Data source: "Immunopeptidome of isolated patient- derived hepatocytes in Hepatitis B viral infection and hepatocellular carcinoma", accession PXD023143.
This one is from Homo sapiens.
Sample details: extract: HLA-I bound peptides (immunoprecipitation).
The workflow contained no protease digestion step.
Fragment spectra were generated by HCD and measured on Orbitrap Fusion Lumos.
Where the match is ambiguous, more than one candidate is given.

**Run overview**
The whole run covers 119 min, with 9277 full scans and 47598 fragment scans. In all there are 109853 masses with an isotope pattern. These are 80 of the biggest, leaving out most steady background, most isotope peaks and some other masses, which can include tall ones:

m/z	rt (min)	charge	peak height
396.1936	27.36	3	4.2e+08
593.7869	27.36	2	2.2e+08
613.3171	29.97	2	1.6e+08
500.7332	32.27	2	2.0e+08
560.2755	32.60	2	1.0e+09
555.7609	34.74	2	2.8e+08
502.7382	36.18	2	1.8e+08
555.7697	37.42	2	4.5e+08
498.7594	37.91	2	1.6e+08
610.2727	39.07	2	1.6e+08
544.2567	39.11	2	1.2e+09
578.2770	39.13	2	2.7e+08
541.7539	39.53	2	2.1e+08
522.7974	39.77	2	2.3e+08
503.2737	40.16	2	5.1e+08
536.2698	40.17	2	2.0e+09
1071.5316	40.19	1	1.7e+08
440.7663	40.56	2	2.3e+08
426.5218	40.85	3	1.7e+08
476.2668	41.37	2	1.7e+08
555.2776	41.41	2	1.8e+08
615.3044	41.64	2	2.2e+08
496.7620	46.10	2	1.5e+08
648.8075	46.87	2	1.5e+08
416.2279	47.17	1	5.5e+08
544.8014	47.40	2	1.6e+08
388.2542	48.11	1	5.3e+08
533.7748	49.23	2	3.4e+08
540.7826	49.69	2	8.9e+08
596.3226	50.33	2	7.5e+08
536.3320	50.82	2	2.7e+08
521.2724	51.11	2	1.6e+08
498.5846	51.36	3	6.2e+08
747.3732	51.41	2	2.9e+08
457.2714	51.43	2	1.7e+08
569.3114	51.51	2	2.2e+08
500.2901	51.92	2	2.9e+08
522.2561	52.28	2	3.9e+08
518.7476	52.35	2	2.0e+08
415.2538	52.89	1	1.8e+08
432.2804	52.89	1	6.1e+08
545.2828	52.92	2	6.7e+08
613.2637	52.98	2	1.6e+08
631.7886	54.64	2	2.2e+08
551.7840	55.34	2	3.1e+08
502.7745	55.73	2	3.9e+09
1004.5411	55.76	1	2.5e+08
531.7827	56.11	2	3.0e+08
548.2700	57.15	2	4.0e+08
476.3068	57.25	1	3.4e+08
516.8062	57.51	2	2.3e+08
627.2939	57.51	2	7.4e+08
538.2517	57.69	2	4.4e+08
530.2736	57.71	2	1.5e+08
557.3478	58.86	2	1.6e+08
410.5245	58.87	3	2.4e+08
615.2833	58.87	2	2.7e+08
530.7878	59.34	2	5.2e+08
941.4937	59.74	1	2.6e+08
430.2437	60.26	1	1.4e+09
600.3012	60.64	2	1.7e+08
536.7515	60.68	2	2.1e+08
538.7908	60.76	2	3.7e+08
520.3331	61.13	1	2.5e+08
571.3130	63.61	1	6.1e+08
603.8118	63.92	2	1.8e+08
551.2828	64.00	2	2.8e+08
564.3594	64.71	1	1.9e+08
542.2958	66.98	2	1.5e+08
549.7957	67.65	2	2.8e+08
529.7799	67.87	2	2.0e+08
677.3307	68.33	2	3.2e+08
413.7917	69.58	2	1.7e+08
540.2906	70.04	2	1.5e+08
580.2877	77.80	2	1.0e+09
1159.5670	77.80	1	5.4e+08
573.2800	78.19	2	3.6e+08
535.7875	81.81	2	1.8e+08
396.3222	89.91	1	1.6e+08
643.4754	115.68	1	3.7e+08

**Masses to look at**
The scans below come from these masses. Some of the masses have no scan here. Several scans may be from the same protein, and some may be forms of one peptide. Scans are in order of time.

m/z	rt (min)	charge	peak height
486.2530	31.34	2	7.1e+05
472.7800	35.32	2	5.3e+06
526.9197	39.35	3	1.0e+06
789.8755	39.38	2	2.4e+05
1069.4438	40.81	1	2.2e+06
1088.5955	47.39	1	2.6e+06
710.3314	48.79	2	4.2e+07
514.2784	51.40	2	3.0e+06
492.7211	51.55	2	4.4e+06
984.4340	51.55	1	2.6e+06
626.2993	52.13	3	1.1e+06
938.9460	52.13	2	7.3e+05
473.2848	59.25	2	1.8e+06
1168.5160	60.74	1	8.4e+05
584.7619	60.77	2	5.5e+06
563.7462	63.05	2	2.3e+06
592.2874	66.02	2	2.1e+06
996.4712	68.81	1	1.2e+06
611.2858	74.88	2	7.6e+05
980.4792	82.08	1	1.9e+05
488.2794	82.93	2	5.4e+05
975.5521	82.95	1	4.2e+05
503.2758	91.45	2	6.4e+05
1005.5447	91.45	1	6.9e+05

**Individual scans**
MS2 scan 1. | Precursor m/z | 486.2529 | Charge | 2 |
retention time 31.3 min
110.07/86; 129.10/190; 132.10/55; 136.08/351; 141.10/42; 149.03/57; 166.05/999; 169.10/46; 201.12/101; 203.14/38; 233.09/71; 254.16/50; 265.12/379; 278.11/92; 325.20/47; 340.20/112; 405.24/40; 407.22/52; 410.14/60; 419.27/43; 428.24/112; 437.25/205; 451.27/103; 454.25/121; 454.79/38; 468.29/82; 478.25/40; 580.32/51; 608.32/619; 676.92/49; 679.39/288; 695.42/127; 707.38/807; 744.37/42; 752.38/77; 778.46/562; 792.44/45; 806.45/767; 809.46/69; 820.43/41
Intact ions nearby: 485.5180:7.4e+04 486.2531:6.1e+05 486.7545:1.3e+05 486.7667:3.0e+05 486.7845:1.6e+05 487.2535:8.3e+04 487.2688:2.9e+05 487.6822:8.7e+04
First choice: RPAPGEVVM[Oxidation] (confident, 99%)
Source protein: Acetyl-coenzyme A thioesterase (ACOT12, Q8WYK0)
Fragment assignments: 166.05: y1, 265.12: y2, 254.16: b2, 325.20: b3, 608.32: b6, 707.38: b7, 806.45: b8, 201.12: y2-64, 580.32: a6, 679.39: a7, 778.46: a8, 454.25: parent-64^2+, 141.10: internal PA-28, 169.10: internal PA
Further peaks fit a co-eluting peptide: YNNIKHAL (2+), giving 132.10: y1, 203.14: y2, 278.11: b2, 340.20: y3, 468.29: y4, 695.42: y6, 809.46: y7

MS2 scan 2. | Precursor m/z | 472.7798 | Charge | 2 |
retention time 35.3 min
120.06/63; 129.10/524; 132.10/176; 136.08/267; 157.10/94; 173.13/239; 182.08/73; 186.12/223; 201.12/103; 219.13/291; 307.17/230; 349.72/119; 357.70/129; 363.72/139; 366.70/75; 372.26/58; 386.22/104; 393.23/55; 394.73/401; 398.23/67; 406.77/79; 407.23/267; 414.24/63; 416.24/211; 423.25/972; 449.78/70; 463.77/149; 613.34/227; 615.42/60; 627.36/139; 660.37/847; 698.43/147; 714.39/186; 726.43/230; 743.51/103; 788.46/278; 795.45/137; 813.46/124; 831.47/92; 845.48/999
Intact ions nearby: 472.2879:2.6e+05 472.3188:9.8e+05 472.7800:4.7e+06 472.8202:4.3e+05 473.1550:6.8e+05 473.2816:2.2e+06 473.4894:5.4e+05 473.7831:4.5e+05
First choice: VGKGRDISL (confident, 99%)
Source protein: mRNA-decapping enzyme 1B (DCP1B, Q8IZD4)
Fragment assignments: 132.10: y1, 219.13: y2, 660.37: y6, 788.46: y7, 394.73: y7^2+, 845.48: y8, 423.25: y8^2+, 157.10: b2, 613.34: b6, 307.17: b6^2+, 726.43: b7, 363.72: b7^2+, 813.46: b8, 407.23: b8^2+, 201.12: y2-18, 386.22: y7-17^2+, 414.24: y8-18^2+, 795.45: b8-18, 398.23: b8-18^2+, 129.10: a2, 698.43: a7, 463.77: parent-18^2+, 186.12: internal GK

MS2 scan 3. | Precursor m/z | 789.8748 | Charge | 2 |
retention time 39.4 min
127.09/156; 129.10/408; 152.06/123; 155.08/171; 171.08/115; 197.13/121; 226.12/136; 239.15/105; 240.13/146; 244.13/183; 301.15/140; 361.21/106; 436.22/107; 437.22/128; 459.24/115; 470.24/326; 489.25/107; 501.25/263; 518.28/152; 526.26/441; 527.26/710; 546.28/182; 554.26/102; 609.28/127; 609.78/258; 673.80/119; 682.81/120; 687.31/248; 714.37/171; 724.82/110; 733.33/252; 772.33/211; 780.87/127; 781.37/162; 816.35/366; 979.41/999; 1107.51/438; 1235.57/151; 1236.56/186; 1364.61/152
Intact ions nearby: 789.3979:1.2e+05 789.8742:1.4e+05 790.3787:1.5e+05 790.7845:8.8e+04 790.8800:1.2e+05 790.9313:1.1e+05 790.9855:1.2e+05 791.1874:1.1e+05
First choice: ITEQKYEGEYRY (confident, 99%)
Source protein: ATP-binding cassette sub-family D member 3 (ABCD3, P28288)
Fragment assignments: 501.25: y3, 687.31: y5, 816.35: y6, 979.41: y7, 1107.51: y8, 554.26: y8^2+, 1235.57: y9, 1364.61: y10, 682.81: y10^2+, 733.33: y11^2+, 609.28: y9-18^2+, 609.78: y9-17^2+, 673.80: y10-18^2+, 724.82: y11-17^2+, 197.13: b2-18, 780.87: parent-18^2+, 781.37: parent-18^2+ isotope

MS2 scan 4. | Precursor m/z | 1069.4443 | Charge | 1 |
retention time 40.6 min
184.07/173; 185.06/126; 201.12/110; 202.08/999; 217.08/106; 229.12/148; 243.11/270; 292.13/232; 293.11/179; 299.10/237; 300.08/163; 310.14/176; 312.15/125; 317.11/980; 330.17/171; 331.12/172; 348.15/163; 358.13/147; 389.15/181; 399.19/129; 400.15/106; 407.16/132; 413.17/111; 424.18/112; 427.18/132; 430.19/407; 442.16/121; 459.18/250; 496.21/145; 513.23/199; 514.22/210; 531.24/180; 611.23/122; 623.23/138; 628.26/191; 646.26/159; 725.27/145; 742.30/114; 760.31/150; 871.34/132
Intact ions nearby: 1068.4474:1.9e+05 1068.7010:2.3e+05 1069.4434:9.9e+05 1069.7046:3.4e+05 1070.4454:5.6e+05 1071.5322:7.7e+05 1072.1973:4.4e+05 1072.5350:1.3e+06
First choice: SNDDLTNAGY (likely, 80%); SNDLDTNAGY (unlikely, 10%)
Source protein: BRD4-interacting chromatin-remodeling complex-associated protein-like (BICRAL, Q6AI39), if the peptide is right
Fragment assignments, taking the likeliest candidate: 310.14: y3, 424.18: y4, 202.08: b2, 317.11: b3, 646.26: b6, 760.31: b7, 292.13: y3-18, 628.26: b6-18, 742.30: b7-18, 871.34: b9-17, 243.11: internal NAG, 312.15: internal DLT-18, 330.17: internal DLT

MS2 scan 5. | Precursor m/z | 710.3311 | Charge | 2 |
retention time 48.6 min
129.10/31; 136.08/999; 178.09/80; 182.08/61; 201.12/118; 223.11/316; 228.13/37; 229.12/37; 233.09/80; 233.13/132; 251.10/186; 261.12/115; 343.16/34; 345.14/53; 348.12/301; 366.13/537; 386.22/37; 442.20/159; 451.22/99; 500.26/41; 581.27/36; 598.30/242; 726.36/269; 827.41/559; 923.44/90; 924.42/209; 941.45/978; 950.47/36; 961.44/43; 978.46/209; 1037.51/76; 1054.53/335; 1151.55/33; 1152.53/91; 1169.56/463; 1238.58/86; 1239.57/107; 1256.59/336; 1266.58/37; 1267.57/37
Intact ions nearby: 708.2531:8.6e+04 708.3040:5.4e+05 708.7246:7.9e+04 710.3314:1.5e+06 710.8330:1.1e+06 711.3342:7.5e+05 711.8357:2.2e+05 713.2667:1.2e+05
First choice: YSDLNTQRPYY (confident, 99%)
Source protein: TYRO protein tyrosine kinase-binding protein (TYROBP, O43914)
Fragment assignments: 182.08: y1, 345.14: y2, 442.20: y3, 598.30: y4, 726.36: y5, 827.41: y6, 941.45: y7, 1054.53: y8, 1169.56: y9, 1256.59: y10, 251.10: b2, 366.13: b3, 978.46: b8, 1238.58: b10, 581.27: y4-17, 923.44: y7-18, 924.42: y7-17, 1037.51: y8-17, 1151.55: y9-18, 1152.53: y9-17, 1239.57: y10-17, 233.09: b2-18, 348.12: b3-18, 961.44: b8-17, 223.11: a2, 950.47: a8, 201.12: internal DL-28, 228.13: internal LN, 229.12: internal DL, 233.13: internal PY-28, 261.12: internal PY, 343.16: internal DLN, 386.22: internal TQR, 500.26: internal NTQR, 136.08: Y immonium

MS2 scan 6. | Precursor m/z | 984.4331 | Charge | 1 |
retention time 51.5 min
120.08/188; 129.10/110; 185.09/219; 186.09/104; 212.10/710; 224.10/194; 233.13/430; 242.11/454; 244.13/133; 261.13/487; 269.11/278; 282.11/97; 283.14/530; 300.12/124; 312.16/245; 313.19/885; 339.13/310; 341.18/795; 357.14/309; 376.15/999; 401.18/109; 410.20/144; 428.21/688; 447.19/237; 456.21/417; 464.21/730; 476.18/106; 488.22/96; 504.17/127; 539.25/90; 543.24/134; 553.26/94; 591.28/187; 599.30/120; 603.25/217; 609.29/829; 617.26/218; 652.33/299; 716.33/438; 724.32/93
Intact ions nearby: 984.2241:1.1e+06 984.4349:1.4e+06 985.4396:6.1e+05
First choice: M[Oxidation]IDPSGVSY (confident, 99%)
Source protein: Proteasome subunit alpha type-3 (PSMA3, P25788)
Fragment assignments: 269.11: y2, 609.29: y6, 724.32: y7, 261.13: b2, 376.15: b3, 617.26: b6, 716.33: b7, 591.28: y6-18, 312.16: b3-64, 553.26: b6-64, 652.33: b7-64, 233.13: a2, 224.10: internal PSG-18, 242.11: internal PSG, 244.13: internal SGV, 282.11: internal DPS-18, 300.12: internal DPS, 341.18: internal PSGV, 357.14: internal DPSG, 428.21: internal PSGVS

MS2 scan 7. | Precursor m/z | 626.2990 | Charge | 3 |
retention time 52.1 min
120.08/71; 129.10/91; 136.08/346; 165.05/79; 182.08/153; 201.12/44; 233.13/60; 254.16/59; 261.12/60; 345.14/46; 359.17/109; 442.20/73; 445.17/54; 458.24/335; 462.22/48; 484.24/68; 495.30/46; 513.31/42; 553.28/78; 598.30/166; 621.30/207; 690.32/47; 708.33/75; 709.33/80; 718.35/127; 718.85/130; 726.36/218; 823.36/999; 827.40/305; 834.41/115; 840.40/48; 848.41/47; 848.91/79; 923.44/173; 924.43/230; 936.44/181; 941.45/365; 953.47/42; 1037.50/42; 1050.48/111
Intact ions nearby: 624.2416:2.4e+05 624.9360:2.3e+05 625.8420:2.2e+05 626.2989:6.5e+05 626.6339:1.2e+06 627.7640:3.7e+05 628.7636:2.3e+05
Against scan 5, this peptide measures about 457.23 Da heavier. The peaks in common include scan 5's y1, y2, y3, y4, y5, y6 and y7. Moved by the same mass: that scan's b2 to 708.33 (b6 here), b3 to 823.36 (b7 here).
First choice: RSDVYSDLNTQRPYY (confident, 99%)
Source protein: TYRO protein tyrosine kinase-binding protein (TYROBP, O43914)
Fragment assignments: 182.08: y1, 345.14: y2, 442.20: y3, 598.30: y4, 726.36: y5, 827.40: y6, 941.45: y7, 359.17: b3, 458.24: b4, 621.30: b5, 708.33: b6, 823.36: b7, 936.44: b8, 1050.48: b9, 718.35: b12^2+, 848.41: b14^2+, 709.33: y5-17, 923.44: y7-18, 924.43: y7-17, 462.22: y7-18^2+, 1037.50: y8-17, 690.32: b6-18, 233.13: internal PY-28, 254.16: internal RP, 261.12: internal PY, 136.08: Y immonium, 718.85: b12^2+ isotope, 848.91: b14^2+ isotope

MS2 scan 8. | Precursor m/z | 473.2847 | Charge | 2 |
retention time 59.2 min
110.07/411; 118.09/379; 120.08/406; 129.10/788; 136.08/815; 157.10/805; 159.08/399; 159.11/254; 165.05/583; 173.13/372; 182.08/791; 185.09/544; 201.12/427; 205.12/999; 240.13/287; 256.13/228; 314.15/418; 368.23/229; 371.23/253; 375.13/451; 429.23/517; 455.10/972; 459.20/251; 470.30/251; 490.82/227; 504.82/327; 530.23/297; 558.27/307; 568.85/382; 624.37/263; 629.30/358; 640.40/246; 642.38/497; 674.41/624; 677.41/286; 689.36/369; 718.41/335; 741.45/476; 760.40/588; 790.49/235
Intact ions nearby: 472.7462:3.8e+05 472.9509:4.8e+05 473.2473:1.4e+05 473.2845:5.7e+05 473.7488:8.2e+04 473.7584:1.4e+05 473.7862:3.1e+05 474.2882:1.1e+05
First choice: TGIEKLVSV (confident, 99%)
Source protein: Acetyl-coenzyme A thioesterase (ACOT12, Q8WYK0)
Fragment assignments: 118.09: y1, 205.12: y2, 674.41: y6, 159.08: b2, 642.38: b6, 741.45: b7, 371.23: b7^2+, 624.37: b6-18, 470.30: internal EKLV

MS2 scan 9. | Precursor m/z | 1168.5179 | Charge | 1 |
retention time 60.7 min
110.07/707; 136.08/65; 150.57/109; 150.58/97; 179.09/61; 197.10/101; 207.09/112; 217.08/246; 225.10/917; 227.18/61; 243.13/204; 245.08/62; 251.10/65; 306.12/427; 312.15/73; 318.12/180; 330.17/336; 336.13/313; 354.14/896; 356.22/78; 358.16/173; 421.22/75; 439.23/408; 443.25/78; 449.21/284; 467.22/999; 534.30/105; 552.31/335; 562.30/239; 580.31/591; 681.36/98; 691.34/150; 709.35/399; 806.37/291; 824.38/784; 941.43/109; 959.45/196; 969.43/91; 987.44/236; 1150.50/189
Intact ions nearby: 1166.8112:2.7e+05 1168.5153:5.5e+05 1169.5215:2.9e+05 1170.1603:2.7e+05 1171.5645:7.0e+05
First choice: HSELLEDYY (confident, 99%)
Source protein: ATP-binding cassette sub-family D member 3 (ABCD3, P28288)
Fragment assignments: 225.10: b2, 354.14: b3, 467.22: b4, 580.31: b5, 709.35: b6, 824.38: b7, 987.44: b8, 449.21: b4-18, 562.30: b5-18, 691.34: b6-18, 806.37: b7-18, 969.43: b8-18, 197.10: a2, 439.23: a4, 552.31: a5, 681.36: a6, 959.45: a8, 1150.50: parent-18, 217.08: internal SE, 227.18: internal LL, 243.13: internal EL, 245.08: internal ED, 312.15: internal SEL-18, 330.17: internal SEL, 356.22: internal ELL, 358.16: internal LED, 443.25: internal SELL, 110.07: H immonium, 136.08: Y immonium

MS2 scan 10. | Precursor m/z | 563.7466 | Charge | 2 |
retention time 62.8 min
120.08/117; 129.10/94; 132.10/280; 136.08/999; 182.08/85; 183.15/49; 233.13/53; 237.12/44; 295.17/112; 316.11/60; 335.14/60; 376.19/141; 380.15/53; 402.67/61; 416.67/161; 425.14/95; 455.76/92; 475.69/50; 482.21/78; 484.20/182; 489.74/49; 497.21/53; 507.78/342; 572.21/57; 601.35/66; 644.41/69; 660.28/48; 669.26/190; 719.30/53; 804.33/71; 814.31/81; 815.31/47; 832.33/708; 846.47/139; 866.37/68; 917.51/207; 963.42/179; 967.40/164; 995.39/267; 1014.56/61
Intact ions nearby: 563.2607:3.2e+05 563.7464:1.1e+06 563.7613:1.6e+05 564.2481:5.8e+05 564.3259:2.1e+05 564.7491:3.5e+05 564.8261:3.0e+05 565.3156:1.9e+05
First choice: YPFHDGDYL (confident, 99%)
Source protein: Transmembrane 4 L6 family member 4 (TM4SF4, P48230)
Fragment assignments: 132.10: y1, 295.17: y2, 719.30: y6, 866.37: y7, 963.42: y8, 482.21: y8^2+, 660.28: b5, 832.33: b7, 416.67: b7^2+, 995.39: b8, 814.31: b7-18, 233.13: a2, 804.33: a7, 967.40: a8, 425.14: internal HDGD, 497.21: internal PFHD, 669.26: internal PFHDGD, 120.08: F immonium, 136.08: Y immonium
Further peaks fit a co-eluting peptide: LPASDGLVSRL (2+), giving 644.41: y6, 846.47: y8, 917.51: y9, 1014.56: y10

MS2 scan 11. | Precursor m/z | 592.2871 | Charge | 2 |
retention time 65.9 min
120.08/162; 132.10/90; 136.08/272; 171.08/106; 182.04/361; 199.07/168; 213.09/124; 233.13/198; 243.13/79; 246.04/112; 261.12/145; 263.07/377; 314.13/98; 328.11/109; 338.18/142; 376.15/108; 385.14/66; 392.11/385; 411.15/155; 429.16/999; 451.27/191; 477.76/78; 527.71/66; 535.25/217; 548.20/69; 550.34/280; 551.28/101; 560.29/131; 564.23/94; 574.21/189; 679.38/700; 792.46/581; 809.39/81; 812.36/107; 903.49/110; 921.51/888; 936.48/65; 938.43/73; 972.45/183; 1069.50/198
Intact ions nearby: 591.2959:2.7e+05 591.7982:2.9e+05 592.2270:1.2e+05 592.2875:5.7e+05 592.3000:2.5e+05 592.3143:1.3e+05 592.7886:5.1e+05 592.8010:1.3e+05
First choice: DM[Oxidation]ELEVLRY (confident, 99%)
Source protein: Xaa-Pro dipeptidase (PEPD, P12955)
Fragment assignments: 338.18: y2, 451.27: y3, 550.34: y4, 679.38: y5, 792.46: y6, 921.51: y7, 263.07: b2, 392.11: b3, 903.49: y7-18, 199.07: b2-64, 328.11: b3-64, 560.29: parent-64^2+, 243.13: internal EL, 136.08: Y immonium

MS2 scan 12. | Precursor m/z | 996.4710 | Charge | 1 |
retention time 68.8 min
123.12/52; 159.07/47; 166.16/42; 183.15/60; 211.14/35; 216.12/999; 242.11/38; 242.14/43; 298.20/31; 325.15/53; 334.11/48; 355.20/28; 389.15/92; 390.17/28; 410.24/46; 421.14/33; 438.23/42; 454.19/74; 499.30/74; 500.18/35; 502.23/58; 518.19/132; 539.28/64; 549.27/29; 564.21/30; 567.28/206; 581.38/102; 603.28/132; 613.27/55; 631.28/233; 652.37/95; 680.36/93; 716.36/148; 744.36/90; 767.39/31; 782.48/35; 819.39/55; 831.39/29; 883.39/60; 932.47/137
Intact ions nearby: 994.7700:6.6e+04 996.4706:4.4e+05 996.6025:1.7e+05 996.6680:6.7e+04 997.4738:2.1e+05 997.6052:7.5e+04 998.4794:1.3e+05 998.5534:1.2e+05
First choice: LPSGM[Oxidation]EISF (confident, 99%)
Source protein: Retinoic acid-induced protein 2 (RAI2, Q9Y5P3)
Fragment assignments: 883.39: y8, 211.14: b2, 355.20: b4, 502.23: b5, 631.28: b6, 744.36: b7, 831.39: b8, 819.39: y8-64, 438.23: b5-64, 567.28: b6-64, 613.27: b6-18, 680.36: b7-64, 767.39: b8-64, 183.15: a2, 603.28: a6, 716.36: a7, 932.47: parent-64

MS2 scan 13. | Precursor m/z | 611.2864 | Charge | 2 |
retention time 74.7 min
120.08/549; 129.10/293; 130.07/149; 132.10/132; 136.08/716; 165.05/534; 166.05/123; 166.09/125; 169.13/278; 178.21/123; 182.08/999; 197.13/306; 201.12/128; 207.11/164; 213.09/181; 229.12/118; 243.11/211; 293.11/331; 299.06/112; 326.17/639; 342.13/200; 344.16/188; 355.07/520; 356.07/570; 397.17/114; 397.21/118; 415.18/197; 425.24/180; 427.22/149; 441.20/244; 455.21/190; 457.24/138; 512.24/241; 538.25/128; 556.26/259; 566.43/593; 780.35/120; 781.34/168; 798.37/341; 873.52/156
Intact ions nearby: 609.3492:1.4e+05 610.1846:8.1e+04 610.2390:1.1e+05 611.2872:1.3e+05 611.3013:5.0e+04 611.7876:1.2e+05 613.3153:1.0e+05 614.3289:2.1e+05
First choice: [Gln->pyro-Glu]-QTELTNQLEY (confident, 99%)
Source protein: Serine/threonine-protein kinase TAO1 (TAOK1, Q7L7X3)
Fragment assignments: 182.08: y1, 213.09: b2, 342.13: b3, 455.21: b4, 556.26: b5, 798.37: b7, 293.11: y2-18, 538.25: b5-18, 780.35: b7-18, 781.34: b7-17, 427.22: a4, 344.16: internal TNQ, 457.24: internal LTNQ, 136.08: Y immonium

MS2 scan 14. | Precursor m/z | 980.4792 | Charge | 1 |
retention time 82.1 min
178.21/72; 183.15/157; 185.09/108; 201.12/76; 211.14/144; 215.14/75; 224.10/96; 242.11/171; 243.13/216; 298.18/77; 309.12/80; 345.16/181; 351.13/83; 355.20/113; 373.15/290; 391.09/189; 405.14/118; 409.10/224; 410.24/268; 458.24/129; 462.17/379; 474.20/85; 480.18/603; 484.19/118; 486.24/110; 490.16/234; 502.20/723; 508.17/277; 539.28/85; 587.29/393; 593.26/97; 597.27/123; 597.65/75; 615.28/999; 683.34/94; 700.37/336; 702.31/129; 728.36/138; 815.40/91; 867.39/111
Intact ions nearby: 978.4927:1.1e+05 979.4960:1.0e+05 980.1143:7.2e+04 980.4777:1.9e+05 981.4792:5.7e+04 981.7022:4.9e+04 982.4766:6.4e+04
Relative to scan 12, this peptide measures about 15.99 Da lighter. The peaks in common include scan 12's b2 and b4. Moved by the same mass: scan 12's b5 to 486.24, b6 to 615.28, b7 to 728.36, b8 to 815.40, y8 to 867.39.
First choice: LPSGMEISF (confident, 99%)
Source protein: Retinoic acid-induced protein 2 (RAI2, Q9Y5P3)
Fragment assignments: 867.39: y8, 211.14: b2, 298.18: b3, 355.20: b4, 486.24: b5, 615.28: b6, 728.36: b7, 815.40: b8, 597.27: b6-18, 183.15: a2, 458.24: a5, 587.29: a6, 700.37: a7, 224.10: internal PSG-18, 242.11: internal PSG, 373.15: internal PSGM, 405.14: internal SGME, 502.20: internal PSGME

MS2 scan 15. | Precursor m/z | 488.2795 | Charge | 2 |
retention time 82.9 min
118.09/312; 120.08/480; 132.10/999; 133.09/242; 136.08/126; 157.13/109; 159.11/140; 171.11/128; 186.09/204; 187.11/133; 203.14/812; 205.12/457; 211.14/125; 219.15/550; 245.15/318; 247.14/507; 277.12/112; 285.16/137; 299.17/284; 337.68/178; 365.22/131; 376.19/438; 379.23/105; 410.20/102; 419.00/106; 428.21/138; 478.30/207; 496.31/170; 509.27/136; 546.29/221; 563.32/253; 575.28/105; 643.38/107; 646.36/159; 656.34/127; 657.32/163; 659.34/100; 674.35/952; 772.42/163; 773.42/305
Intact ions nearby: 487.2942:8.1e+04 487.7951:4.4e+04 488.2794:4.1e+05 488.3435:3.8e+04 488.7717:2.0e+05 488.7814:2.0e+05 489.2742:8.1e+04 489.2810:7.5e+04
First choice: FVELGQVAL (confident, 99%)
Source protein: Nicastrin (NCSTN, Q92542)
Fragment assignments: 132.10: y1, 203.14: y2, 247.14: b2, 376.19: b3, 546.29: b5, 674.35: b6, 773.42: b7, 656.34: b6-18, 657.32: b6-17, 219.15: a2, 646.36: a6, 171.11: internal LG, 186.09: internal GQ, 285.16: internal GQV, 299.17: internal LGQ, 428.21: internal ELGQ, 120.08: F immonium

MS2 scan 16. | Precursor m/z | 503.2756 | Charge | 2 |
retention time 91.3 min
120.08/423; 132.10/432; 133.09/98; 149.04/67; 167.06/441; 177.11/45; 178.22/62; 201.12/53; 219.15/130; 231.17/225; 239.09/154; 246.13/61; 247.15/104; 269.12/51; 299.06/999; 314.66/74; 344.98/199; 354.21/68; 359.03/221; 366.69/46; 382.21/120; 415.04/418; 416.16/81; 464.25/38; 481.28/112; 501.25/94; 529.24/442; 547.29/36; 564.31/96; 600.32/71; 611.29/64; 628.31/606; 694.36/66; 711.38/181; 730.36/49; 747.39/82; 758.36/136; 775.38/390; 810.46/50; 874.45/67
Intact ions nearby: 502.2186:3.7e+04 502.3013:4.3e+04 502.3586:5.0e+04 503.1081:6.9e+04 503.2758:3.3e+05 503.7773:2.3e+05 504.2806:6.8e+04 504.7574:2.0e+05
First choice: M[Oxidation]PGNIVFVL (confident, 98%)
Source protein: Neutrophil cytosol factor 2 (NCF2, P19878)
Fragment assignments: 132.10: y1, 231.17: y2, 416.16: b4, 529.24: b5, 628.31: b6, 775.38: b7, 874.45: b8, 564.31: b6-64, 611.29: b6-17, 711.38: b7-64, 758.36: b7-17, 810.46: b8-64, 501.25: a5, 600.32: a6, 747.39: a7, 219.15: internal VF-28, 247.15: internal VF, 269.12: internal PGN, 382.21: internal PGNI, 481.28: internal PGNIV, 120.08: F immonium

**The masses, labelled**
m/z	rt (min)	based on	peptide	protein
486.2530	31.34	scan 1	RPAPGEVVM[Oxidation]	ACOT12
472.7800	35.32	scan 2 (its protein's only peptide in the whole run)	VGKGRDISL	DCP1B (rests on one peptide)
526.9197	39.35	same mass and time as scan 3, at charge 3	ITEQKYEGEYRY	ABCD3
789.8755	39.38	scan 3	ITEQKYEGEYRY	ABCD3
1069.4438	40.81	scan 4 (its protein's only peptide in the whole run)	SNDDLTNAGY (uncertain)	BICRAL, if the peptide is right (rests on one peptide)
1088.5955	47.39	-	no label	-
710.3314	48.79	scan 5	YSDLNTQRPYY	TYROBP
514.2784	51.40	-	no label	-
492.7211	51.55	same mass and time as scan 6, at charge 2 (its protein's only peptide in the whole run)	M[Oxidation]IDPSGVSY	PSMA3 (rests on one peptide)
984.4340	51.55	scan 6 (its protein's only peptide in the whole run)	M[Oxidation]IDPSGVSY	PSMA3 (rests on one peptide)
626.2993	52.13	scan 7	RSDVYSDLNTQRPYY	TYROBP
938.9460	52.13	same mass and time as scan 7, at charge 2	RSDVYSDLNTQRPYY	TYROBP
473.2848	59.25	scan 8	TGIEKLVSV	ACOT12
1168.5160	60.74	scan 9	HSELLEDYY	ABCD3
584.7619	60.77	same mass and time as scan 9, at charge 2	HSELLEDYY	ABCD3
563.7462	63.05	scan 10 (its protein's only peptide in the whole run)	YPFHDGDYL	TM4SF4 (rests on one peptide)
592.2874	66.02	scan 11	DM[Oxidation]ELEVLRY	PEPD
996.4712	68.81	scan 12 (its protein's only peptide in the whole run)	LPSGM[Oxidation]EISF	RAI2 (rests on one peptide)
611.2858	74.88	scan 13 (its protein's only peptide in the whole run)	[Gln->pyro-Glu]-QTELTNQLEY	TAOK1 (rests on one peptide)
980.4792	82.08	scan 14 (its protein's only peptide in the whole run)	LPSGMEISF	RAI2 (rests on one peptide)
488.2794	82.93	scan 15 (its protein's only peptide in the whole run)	FVELGQVAL	NCSTN (rests on one peptide)
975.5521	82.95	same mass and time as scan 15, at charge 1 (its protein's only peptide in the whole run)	FVELGQVAL	NCSTN (rests on one peptide)
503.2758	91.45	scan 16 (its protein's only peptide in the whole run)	M[Oxidation]PGNIVFVL	NCF2 (rests on one peptide)
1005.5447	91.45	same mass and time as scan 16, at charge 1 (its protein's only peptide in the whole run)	M[Oxidation]PGNIVFVL	NCF2 (rests on one peptide)

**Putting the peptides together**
- Scans 1 and 8: 2 peptides of Acetyl-coenzyme A thioesterase (ACOT12, Q8WYK0). These scans cover residues 3-11 and 98-106 of its 555 residues.
- Scans 3 and 9: 2 peptides of ATP-binding cassette sub-family D member 3 (ABCD3, P28288). These scans cover residues 256-267 and 350-358 of its 659 residues.
- Scans 5 and 7: 2 peptides of TYRO protein tyrosine kinase-binding protein (TYROBP, O43914). These scans cover residues 98-112 of its 113 residues.